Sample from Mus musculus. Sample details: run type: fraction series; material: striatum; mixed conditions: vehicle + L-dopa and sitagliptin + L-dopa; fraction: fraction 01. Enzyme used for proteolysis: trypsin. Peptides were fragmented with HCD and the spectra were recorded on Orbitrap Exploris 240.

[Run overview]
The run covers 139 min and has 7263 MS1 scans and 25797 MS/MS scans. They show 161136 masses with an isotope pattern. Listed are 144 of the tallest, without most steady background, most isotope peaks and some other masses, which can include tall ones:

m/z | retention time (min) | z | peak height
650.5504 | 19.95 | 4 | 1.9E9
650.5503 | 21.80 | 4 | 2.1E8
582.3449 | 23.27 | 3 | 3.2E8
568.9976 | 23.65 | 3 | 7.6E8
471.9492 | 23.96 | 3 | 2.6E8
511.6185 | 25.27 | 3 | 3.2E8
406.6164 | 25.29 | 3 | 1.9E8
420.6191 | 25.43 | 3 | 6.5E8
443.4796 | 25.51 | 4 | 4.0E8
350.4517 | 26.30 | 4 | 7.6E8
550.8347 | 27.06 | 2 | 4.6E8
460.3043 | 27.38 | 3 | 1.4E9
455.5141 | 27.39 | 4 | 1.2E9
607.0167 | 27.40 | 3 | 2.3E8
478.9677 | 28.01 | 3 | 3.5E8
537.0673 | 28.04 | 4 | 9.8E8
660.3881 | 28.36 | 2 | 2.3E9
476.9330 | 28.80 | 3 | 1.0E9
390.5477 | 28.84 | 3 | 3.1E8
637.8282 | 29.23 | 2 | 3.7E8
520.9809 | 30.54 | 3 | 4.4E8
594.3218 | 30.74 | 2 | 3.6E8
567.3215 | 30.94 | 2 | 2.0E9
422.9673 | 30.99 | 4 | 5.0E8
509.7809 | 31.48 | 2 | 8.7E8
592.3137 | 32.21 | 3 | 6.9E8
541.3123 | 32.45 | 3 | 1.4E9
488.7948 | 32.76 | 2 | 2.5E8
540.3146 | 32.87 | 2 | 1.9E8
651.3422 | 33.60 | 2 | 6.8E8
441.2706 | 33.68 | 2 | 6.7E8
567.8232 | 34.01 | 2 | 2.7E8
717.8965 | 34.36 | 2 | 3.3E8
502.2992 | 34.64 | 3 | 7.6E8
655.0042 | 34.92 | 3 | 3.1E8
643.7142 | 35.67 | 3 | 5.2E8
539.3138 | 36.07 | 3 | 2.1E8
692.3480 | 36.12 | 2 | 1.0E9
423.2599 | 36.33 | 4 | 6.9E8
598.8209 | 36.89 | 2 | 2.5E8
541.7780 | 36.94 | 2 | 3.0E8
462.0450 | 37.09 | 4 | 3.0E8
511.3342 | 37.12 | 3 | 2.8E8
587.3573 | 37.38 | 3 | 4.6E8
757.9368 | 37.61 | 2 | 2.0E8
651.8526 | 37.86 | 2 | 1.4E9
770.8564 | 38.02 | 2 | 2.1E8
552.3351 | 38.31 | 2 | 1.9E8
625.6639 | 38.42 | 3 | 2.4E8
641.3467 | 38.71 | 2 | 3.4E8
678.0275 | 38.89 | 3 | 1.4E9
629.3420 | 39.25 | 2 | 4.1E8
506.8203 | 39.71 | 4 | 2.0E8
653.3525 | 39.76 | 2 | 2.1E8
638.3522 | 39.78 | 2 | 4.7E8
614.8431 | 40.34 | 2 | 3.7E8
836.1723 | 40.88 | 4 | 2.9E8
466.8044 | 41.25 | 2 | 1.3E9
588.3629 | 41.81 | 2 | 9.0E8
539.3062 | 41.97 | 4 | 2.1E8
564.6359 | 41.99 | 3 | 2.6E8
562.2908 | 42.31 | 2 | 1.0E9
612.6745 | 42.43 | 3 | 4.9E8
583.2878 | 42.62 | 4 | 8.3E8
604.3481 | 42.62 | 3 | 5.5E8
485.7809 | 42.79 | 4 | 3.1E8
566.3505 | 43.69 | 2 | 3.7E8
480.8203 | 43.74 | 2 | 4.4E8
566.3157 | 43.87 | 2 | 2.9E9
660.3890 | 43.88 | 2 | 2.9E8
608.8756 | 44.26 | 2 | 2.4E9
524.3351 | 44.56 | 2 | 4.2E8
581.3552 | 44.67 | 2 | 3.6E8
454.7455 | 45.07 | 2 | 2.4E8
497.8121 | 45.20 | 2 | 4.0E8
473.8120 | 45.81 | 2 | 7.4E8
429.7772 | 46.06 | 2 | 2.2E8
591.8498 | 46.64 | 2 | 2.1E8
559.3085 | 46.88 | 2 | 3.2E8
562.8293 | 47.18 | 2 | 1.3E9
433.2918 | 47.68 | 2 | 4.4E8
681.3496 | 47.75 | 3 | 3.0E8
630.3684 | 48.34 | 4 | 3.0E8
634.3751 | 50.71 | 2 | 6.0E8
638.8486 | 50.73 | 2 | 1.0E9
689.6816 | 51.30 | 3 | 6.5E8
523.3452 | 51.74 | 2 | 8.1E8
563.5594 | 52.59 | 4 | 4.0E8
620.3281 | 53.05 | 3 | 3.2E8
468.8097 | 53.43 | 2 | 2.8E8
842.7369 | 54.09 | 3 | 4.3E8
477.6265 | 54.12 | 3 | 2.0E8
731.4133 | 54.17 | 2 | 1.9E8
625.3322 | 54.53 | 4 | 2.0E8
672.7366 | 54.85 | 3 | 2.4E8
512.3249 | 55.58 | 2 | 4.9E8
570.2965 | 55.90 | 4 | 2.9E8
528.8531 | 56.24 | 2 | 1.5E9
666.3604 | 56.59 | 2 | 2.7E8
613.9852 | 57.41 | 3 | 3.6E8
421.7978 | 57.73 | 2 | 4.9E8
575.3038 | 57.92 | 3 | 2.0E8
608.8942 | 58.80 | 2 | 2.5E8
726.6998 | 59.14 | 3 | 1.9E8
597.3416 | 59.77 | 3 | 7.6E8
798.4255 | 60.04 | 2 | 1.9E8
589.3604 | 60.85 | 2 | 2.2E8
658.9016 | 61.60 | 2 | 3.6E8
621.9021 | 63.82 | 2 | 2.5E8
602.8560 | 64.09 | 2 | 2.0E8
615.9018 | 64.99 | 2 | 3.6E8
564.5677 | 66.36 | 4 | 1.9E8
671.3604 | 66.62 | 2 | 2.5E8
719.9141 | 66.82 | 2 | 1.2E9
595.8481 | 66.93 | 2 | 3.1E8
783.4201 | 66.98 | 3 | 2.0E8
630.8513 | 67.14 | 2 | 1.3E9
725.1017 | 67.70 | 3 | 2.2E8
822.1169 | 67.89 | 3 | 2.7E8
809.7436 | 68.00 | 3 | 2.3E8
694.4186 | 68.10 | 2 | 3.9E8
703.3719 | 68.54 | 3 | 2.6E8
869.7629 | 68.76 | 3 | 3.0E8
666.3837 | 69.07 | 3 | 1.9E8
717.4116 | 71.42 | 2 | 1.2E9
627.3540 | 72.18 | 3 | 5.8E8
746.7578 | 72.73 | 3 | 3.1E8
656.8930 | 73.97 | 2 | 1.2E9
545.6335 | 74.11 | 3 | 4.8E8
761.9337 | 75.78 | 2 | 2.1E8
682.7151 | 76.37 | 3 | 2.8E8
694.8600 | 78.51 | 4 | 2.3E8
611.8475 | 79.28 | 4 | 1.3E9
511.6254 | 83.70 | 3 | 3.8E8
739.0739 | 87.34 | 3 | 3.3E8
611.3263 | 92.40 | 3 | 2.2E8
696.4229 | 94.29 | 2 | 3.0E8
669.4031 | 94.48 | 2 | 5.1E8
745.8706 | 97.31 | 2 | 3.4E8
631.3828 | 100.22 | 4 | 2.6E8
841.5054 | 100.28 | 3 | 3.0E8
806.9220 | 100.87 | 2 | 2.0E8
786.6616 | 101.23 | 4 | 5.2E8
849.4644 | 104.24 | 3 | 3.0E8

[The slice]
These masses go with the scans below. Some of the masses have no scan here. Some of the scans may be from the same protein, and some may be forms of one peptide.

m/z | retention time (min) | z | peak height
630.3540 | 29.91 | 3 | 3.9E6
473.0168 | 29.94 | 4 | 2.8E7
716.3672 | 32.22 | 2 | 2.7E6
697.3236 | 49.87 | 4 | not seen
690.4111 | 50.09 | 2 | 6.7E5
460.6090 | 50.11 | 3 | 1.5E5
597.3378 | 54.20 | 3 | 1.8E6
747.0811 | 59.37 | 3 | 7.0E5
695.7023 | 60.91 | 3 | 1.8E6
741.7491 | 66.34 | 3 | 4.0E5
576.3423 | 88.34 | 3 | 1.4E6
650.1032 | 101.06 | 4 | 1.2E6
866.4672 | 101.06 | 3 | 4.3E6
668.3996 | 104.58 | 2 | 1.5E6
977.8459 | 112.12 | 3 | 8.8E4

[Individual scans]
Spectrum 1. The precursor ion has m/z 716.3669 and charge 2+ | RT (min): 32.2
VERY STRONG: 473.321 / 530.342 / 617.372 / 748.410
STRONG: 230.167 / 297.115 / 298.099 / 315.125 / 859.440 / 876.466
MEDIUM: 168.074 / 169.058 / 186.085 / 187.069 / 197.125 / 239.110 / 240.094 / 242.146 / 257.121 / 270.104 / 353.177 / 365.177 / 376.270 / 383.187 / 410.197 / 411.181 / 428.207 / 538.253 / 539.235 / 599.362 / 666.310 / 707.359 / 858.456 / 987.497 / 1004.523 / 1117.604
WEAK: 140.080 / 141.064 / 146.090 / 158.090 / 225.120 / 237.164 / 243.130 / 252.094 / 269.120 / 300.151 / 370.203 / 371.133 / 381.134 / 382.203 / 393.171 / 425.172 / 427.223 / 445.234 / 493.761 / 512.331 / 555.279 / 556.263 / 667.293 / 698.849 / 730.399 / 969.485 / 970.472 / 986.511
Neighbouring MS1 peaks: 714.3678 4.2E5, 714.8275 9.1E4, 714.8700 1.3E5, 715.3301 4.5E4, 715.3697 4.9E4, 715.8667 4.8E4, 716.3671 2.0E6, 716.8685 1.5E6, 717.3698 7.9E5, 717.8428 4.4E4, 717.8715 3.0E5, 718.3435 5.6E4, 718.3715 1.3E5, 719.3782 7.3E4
Call: QGELQQMSGPK[TMT6plex] (prob. 99%)
Fragment ions:
617.372,y4
748.410,y5
530.342,y3
473.321,y2
315.125,b3
876.466,y6
230.167,cleaved tag
298.099,b3-NH3
297.115,b3-H2O
859.440,y6-NH3
376.270,y1
186.085,b2
1004.523,y7
242.146,internal-LQ
987.497,y7-NH3
168.074,b2-H2O
410.197,b4-H2O
411.181,b4-NH3
169.058,b2-NH3
428.207,b4
257.121,internal-QQ
538.253,b5-H2O
858.456,y6-H2O
707.359,p-H2O++
539.235,b5-NH3
666.310,b6-H2O
599.362,y4-H2O
187.069,internal-GE
1117.604,y8
667.293,b6-NH3
225.120,internal-EL-H2O
556.263,b5
370.203,internal-LQQ
730.399,y5-H2O
493.761,y7-H2O++
300.151,internal-GEL
512.331,y3-H2O
158.090,a2
986.511,y7-H2O
243.130,internal-EL

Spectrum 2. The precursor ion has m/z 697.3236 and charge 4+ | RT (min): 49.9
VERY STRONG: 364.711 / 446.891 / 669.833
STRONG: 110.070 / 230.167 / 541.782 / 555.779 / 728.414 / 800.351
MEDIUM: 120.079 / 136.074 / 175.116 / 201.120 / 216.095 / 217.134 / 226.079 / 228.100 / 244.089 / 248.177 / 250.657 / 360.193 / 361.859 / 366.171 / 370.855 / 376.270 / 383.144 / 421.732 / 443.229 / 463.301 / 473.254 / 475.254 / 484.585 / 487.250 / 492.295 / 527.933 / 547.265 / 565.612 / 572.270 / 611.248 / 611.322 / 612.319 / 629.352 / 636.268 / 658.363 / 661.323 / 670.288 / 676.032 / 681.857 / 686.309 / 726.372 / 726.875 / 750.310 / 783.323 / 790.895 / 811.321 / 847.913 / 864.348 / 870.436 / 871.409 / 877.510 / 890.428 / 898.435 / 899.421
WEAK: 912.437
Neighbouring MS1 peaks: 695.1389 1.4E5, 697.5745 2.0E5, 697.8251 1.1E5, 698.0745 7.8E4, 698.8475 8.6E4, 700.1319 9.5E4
Call: [TMT6plex]-NRIN[Deamidated]NMHLDIENEVNNEM[Oxidation]ANR (prob. 90%); [TMT6plex]-N[Deamidated]RINNMHLDIENEVNNEM[Oxidation]ANR (prob. 5%)
The doubt is over which residue is modified.
Fragment ions, taking the likeliest candidate:
669.833,b9++
446.891,b9+++
364.711,b4++
110.070,Imm-H
555.779,b7++
800.351,y7-CH4SO
728.414,b4
230.167,cleaved tag
487.250,b6++
175.116,y1
864.348,y7
790.895,b11++
686.309,y6-CH4SO
612.319,b8++
899.421,y8-CH4SO
847.913,b12++
726.875,b10++ iso1
360.193,y3
443.229,y4-CH4SO
572.270,y5-CH4SO
726.372,b10++
421.732,b5++
636.268,y5
750.310,y6
244.089,internal-EN
565.612,b12+++
366.171,internal-HLD
383.144,internal-NMH
226.079,internal-EN-H2O
484.585,b10+++
216.095,internal-EN-CO
661.323,b9-NH3++
547.265,b7-NH3++
250.657,b2++
370.855,b7+++
912.437,b13++

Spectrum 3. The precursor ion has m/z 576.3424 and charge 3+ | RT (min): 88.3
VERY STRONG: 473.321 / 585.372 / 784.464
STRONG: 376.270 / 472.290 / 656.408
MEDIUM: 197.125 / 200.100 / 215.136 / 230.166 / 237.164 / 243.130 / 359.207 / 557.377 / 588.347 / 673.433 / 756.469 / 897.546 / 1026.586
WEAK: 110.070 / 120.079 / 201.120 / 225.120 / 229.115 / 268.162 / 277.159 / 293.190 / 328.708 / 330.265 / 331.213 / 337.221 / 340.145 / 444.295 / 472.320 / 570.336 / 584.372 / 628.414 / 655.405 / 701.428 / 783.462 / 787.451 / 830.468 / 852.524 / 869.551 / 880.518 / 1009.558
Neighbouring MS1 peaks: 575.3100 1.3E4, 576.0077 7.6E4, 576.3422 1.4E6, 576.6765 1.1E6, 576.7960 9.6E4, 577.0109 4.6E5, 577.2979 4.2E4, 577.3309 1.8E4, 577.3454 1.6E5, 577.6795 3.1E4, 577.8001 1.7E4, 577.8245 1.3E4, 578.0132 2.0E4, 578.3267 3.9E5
Call: [TMT6plex]-ELIAQLELDPK[TMT6plex] (prob. 99%)
Fragment ions:
473.321,y2
585.372,b3
784.464,b5
656.408,b4
472.290,b2
376.270,y1
237.164,y2++
230.166,cleaved tag
359.207,b1
756.469,a5
588.347,y3
897.546,b6
200.100,internal-AQ
1026.586,b7
243.130,internal-LE
215.136,internal-LE-CO
557.377,a3
701.428,y4
444.295,a2
225.120,internal-LE-H2O
628.414,a4
830.468,y5
331.213,a1
869.551,a6
1009.558,b7-NH3
570.336,p-H2O+++
880.518,b6-NH3
229.115,internal-LD
201.120,internal-LD-CO

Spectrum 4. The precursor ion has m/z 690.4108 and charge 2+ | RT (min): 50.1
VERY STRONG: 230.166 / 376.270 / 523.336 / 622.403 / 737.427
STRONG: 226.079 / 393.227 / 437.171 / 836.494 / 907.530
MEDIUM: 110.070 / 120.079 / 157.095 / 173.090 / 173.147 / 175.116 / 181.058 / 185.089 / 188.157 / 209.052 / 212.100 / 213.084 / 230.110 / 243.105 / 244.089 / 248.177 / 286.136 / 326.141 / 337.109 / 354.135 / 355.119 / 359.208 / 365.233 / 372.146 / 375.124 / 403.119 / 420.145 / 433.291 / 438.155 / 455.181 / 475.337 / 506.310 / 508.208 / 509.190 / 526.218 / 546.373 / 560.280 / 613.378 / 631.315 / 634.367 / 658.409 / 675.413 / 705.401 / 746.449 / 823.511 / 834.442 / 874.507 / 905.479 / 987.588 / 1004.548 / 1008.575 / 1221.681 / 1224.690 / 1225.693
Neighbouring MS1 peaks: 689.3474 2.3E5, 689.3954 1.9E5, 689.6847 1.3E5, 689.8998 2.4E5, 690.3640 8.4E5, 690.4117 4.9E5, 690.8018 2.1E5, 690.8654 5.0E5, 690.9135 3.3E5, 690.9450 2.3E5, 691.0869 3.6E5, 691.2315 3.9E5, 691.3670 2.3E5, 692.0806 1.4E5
Call: [TMT6plex]-YLQAEAVK[TMT6plex] (prob. 99%)
Fragment ions:
230.166,cleaved tag
376.270,y1
393.227,b1
834.442,b5
634.367,b3
905.479,b6
506.310,b2
746.449,y5
705.401,b4
546.373,y3
987.588,y7
475.337,y2
874.507,y6
675.413,y4
365.233,a1
1004.548,b7

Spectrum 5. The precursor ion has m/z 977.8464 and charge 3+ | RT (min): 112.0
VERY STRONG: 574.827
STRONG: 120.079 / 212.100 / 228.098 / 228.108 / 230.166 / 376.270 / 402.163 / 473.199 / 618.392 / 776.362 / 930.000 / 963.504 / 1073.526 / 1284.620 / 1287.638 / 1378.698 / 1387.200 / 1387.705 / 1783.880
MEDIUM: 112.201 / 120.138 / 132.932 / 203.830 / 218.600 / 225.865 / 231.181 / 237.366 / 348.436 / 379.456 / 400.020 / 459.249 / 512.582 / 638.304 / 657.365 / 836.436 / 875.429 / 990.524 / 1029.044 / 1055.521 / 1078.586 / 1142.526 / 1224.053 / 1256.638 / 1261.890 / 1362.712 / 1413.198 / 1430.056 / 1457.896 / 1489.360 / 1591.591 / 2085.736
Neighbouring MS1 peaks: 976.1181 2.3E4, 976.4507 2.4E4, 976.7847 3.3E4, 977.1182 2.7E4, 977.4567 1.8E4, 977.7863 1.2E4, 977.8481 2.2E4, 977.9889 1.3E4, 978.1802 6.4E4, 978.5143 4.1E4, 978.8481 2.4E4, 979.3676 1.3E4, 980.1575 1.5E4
Call: none found

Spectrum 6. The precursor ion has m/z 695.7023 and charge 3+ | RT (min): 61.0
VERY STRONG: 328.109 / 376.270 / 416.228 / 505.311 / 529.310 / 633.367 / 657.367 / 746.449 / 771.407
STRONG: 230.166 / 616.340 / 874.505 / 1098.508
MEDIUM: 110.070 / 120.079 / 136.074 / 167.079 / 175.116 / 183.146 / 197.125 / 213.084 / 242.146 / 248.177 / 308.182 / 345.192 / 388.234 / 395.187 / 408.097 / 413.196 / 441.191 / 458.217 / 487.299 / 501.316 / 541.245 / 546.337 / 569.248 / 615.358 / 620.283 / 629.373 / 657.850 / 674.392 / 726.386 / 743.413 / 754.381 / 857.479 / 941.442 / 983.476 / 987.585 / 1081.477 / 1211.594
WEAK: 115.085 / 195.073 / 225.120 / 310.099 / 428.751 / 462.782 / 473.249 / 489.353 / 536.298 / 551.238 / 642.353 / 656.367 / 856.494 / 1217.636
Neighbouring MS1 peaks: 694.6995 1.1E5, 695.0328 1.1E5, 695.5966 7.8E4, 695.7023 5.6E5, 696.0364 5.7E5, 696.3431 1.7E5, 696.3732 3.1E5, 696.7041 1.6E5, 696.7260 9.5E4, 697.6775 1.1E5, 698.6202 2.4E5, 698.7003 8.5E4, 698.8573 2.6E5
Call: [TMT6plex]-DAIQNPN[Deamidated]DIQLQEK[TMT6plex] (prob. 98%)
Fragment ions:
771.407,b5
657.367,b4
633.367,y3
529.310,b3
376.270,y1
328.109,internal-PN[Deamidated]D
505.311,y2
746.449,y4
416.228,b2
230.166,cleaved tag
1098.508,b8
874.505,y5
616.340,y3-NH3
743.413,a5
857.479,y5-NH3
569.248,internal-PN[Deamidated]DIQ
345.192,b1
501.316,a3
629.373,a4
242.146,internal-IQ
441.191,internal-PN[Deamidated]DI
388.234,a2
213.084,internal-PN[Deamidated]
754.381,b5-NH3
487.299,y2-H2O
308.182,y3-H2O++
615.358,y3-H2O
987.585,y6
657.850,y9++
1081.477,b8-NH3
983.476,b7
1211.594,b9
856.494,y5-H2O
1217.636,y8
428.751,y5-H2O++

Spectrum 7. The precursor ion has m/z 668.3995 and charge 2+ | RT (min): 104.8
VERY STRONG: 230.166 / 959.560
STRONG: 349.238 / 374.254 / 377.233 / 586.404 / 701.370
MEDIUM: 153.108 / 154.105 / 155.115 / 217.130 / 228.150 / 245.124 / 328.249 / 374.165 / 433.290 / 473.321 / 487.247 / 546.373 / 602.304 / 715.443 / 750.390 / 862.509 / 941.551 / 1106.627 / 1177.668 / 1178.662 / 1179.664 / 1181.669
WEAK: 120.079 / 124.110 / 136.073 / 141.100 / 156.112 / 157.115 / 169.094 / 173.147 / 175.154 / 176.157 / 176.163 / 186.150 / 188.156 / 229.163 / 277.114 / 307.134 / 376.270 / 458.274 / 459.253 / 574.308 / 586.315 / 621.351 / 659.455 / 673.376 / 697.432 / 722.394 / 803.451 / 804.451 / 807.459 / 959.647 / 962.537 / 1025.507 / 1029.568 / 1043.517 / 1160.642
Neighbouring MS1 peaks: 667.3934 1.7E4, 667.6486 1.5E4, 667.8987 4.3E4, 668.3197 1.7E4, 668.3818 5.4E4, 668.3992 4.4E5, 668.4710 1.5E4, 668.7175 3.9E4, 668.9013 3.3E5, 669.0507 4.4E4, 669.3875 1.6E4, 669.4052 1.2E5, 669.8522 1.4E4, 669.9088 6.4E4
Call: [TMT6plex]-FPFELPK[TMT6plex] (prob. 60%); [TMT6plex]-FPEFLPK[TMT6plex] (prob. 10%); anything else (prob. 30%)
These differ by one swap of neighbours.
Fragment ions, taking the likeliest candidate:
959.560,y6
230.166,cleaved tag
377.233,b1
349.238,a1
586.404,y3
715.443,y4
374.165,internal-PFE
862.509,y5
473.321,y2
487.247,internal-PFEL
750.390,b4
941.551,y6-H2O
120.079,Imm-F
376.270,y1
697.432,y4-H2O
722.394,a4
621.351,b3

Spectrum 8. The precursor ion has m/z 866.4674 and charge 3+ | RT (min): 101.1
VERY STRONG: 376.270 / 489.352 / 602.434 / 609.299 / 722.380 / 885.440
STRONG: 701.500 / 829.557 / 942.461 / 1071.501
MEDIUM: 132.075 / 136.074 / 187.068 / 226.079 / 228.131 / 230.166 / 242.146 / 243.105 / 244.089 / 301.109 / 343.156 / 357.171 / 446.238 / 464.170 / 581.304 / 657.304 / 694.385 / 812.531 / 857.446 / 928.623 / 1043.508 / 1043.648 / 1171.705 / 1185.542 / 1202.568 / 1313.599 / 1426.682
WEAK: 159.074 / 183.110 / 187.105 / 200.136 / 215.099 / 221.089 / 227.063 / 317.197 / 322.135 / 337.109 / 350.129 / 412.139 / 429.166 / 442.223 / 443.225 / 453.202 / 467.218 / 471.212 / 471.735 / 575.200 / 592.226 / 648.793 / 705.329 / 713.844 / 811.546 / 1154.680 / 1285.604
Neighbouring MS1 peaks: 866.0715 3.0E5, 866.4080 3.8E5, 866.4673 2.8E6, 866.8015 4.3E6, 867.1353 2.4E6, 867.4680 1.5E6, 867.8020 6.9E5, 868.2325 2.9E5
Call: [TMT6plex]-SEYIYGENQLQDVQVLLK[TMT6plex] (prob. 99%)
Fragment ions:
722.380,b4
602.434,y3
885.440,b5
376.270,y1
609.299,b3
489.352,y2
1071.501,b7
701.500,y4
829.557,y5
942.461,b6
230.166,cleaved tag
1185.542,b8
136.074,Imm-Y
446.238,b2
1313.599,b9
694.385,a4
244.089,internal-EN
243.105,internal-NQ
226.079,internal-EN-H2O
812.531,y5-NH3
1043.648,y7
343.156,internal-QDV
581.304,a3
187.068,internal-GE
928.623,y6
228.131,internal-VQ
1043.508,a7
1171.705,y8
357.171,internal-LQD
857.446,a5
464.170,internal-YGEN
301.109,internal-GEN
1426.682,b10
242.146,internal-QL
350.129,internal-YGE
200.136,internal-VQ-CO
1285.604,a9
429.166,internal-GENQ
221.089,internal-YG
187.105,internal-DV-CO
317.197,b1
1154.680,y8-NH3
215.099,internal-DV
442.223,internal-DVQV
159.074,internal-GE-CO
471.212,internal-QDVQ

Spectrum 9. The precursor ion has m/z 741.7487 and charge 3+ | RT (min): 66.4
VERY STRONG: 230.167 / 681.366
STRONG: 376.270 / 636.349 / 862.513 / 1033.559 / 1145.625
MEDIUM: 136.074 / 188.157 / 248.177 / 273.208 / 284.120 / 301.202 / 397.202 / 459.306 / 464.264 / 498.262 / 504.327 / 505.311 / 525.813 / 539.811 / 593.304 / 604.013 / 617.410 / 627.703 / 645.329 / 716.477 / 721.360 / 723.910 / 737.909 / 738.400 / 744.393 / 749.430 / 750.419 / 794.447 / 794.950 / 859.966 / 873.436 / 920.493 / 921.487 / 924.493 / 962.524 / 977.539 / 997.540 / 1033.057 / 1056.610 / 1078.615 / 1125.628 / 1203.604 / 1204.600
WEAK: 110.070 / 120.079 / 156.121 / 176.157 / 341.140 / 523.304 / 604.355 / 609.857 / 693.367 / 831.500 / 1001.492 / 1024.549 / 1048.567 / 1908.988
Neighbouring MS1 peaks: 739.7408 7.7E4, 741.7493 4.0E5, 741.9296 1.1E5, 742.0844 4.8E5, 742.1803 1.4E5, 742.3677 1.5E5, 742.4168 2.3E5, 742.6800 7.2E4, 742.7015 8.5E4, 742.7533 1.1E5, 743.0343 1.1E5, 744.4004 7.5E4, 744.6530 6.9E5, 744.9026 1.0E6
Call: [TMT6plex]-AYEQK[TMT6plex]PADLLMEK[TMT6plex] (prob. 99%)
Fragment ions:
230.167,cleaved tag
681.366,b8++
376.270,y1
1145.625,y8
862.513,y5
636.349,y3
593.304,b3
721.360,b4
301.202,b1
505.311,y2
539.811,b5++
737.909,b9++
749.430,y4
794.950,b10++ iso1
464.264,b2
794.447,b10++
273.208,a1
924.493,b12++
977.539,y6
136.074,Imm-Y
284.120,internal-PAD
1078.615,b5
397.202,internal-PADL
859.966,b11++
693.367,a4
1048.567,y7

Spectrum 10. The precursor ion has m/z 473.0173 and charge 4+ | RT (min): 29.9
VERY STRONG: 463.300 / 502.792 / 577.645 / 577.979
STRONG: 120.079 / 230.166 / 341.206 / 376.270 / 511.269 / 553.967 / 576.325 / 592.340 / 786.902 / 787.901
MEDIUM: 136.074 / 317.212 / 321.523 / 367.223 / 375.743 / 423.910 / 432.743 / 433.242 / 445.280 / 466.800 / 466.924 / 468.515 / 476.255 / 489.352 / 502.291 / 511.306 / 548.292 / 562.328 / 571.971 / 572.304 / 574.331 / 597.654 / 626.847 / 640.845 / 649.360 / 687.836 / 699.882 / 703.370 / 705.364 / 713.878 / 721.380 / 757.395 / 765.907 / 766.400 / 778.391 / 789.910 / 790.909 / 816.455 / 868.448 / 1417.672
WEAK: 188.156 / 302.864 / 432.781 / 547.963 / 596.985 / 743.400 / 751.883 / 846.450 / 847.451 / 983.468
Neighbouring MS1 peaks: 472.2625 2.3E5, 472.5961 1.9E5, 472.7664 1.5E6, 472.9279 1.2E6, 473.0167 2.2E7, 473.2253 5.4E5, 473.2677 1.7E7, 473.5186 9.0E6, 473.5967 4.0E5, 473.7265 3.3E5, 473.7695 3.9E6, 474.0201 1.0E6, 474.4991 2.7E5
Call: [TMT6plex]-YK[TMT6plex]RDFEESK[TMT6plex] (prob. 99%)
Fragment ions:
502.792,b4-NH3++
463.300,y2
230.166,cleaved tag
120.079,Imm-F
376.270,y1
592.340,y3
576.325,b5-NH3++
341.206,b4+++
640.845,b6-NH3++
136.074,Imm-Y
433.242,b6+++
721.380,y4
574.331,y3-H2O
868.448,y5
375.743,b2++
705.364,b7-NH3++
476.255,b7+++
445.280,b3-NH3++
713.878,b7++
511.306,b4++
649.360,b6++
703.370,y4-H2O
468.515,p-H2O++++
757.395,b8++
302.864,b3+++
983.468,y6

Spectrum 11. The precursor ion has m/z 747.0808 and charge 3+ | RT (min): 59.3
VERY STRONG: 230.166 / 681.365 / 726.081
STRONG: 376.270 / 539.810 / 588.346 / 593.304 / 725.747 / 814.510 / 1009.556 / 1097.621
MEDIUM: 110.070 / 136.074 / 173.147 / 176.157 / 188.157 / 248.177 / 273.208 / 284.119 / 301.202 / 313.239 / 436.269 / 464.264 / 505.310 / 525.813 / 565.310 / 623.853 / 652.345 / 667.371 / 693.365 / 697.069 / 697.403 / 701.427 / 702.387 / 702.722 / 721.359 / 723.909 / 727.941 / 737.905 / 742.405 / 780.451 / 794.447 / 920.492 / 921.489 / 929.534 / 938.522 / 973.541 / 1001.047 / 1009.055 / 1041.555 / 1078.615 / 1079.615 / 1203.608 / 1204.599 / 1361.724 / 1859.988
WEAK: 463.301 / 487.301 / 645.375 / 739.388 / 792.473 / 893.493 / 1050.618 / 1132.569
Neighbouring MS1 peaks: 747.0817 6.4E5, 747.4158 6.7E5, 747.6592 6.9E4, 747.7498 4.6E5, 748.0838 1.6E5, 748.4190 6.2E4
Compared with scan 9, this peptide measures about 16.00 Da heavier. The peaks in common include that scan's b4, b5, b5++, b8++, b9++, b10++, y1 and y2. Moved by the same mass: that scan's y3 to 652.345.
Call: [TMT6plex]-AYEQK[TMT6plex]PADLLM[Oxidation]EK[TMT6plex] (prob. 99%)
Fragment ions:
726.081,p-CH4SO+++ iso1
230.166,cleaved tag
681.365,b8++
725.747,p-CH4SO+++
1097.621,y8-CH4SO
588.346,y3-CH4SO
376.270,y1
539.810,b5++
814.510,y5-CH4SO
593.304,b3
301.202,b1
737.905,b9++
721.359,b4
701.427,y4-CH4SO
273.208,a1
505.310,y2
794.447,b10++
464.264,b2
623.853,b7++
565.310,a3
929.534,y6-CH4SO
1079.615,b5 iso1
693.365,a4
436.269,a2
1078.615,b5
1361.724,b8
652.345,y3
136.074,Imm-Y
284.119,internal-PAD
1050.618,a5
487.301,y2-H2O

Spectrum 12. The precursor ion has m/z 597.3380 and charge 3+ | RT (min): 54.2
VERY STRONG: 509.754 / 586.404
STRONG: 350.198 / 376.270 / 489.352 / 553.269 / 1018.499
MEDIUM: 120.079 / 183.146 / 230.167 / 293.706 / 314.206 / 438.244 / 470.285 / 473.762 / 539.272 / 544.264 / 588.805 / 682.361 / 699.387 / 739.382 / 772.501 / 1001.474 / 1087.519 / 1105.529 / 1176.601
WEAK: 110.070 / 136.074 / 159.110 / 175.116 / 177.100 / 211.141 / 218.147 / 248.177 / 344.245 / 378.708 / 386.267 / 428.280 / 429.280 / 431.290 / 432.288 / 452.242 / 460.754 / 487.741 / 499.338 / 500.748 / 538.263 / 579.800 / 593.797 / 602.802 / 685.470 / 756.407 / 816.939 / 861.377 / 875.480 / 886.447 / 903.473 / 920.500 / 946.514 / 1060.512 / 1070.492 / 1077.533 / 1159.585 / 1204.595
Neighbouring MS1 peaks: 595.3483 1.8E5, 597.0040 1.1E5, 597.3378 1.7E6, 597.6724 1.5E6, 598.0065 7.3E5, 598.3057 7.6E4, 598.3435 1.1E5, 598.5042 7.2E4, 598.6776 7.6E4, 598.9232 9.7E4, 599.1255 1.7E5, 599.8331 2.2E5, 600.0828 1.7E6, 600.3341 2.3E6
Call: [TMT6plex]-RTPDGFDSVPLK[TMT6plex] (prob. 99%)
Fragment ions:
586.404,y3
509.754,b7++
376.270,y1
489.352,y2
553.269,b8++
350.198,b4++
1018.499,b7
544.264,b8-H2O++
230.167,cleaved tag
120.079,Imm-F
1105.529,b8
293.706,y3++
1176.601,a9
739.382,b5-NH3
183.146,internal-PL-CO
699.387,b4
682.361,b4-NH3
1087.519,b8-H2O
470.285,b2-NH3
1001.474,b7-NH3
772.501,y5
1077.533,a8
378.708,b5++
685.470,y4
602.802,b9++
1204.595,b9
386.267,b1
211.141,internal-PL
903.473,b6
452.242,b6++
875.480,a6
756.407,b5
886.447,b6-NH3
500.748,b7-H2O++
593.797,b9-H2O++

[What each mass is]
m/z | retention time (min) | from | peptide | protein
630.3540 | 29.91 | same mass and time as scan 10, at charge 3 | [TMT6plex]-YK[TMT6plex]RDFEESK[TMT6plex] | Nebl
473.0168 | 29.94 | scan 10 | [TMT6plex]-YK[TMT6plex]RDFEESK[TMT6plex] | Nebl
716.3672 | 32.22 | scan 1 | QGELQQMSGPK[TMT6plex] | Ngef
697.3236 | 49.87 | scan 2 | [TMT6plex]-NRIN[Deamidated]NMHLDIENEVNNEM[Oxidation]ANR (site uncertain) | Cyria
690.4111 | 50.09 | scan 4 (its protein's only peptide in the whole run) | [TMT6plex]-YLQAEAVK[TMT6plex] | Senp3 (rests on one peptide)
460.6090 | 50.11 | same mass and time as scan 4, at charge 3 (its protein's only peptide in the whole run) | [TMT6plex]-YLQAEAVK[TMT6plex] | Senp3 (rests on one peptide)
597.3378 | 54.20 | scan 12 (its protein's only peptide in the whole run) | [TMT6plex]-RTPDGFDSVPLK[TMT6plex] | Elapor1 (rests on one peptide)
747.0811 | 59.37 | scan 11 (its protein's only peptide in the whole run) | [TMT6plex]-AYEQK[TMT6plex]PADLLM[Oxidation]EK[TMT6plex] | Ercc1 (rests on one peptide)
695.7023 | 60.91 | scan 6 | [TMT6plex]-DAIQNPN[Deamidated]DIQLQEK[TMT6plex] | Cyria
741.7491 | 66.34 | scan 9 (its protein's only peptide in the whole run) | [TMT6plex]-AYEQK[TMT6plex]PADLLMEK[TMT6plex] | Ercc1 (rests on one peptide)
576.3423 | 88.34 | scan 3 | [TMT6plex]-ELIAQLELDPK[TMT6plex] | Ngef
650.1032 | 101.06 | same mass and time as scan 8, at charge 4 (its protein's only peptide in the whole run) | [TMT6plex]-SEYIYGENQLQDVQVLLK[TMT6plex] | Ubxn2b (rests on one peptide)
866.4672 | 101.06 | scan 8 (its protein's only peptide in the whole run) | [TMT6plex]-SEYIYGENQLQDVQVLLK[TMT6plex] | Ubxn2b (rests on one peptide)
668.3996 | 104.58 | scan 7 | [TMT6plex]-FPFELPK[TMT6plex] (uncertain) | -
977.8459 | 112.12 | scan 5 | unassigned | -

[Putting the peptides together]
- Scans 1 and 3: 2 peptides of Ephexin-1 (Ngef, Q8CHT1). These scans cover residues 389-399 and 493-503 of its 710 residues.
- Scans 2 and 6: 2 peptides of CYFIP-related Rac1 interactor A (Cyria, Q8BHZ0). These scans cover residues 64-77 and 165-185 of its 323 residues.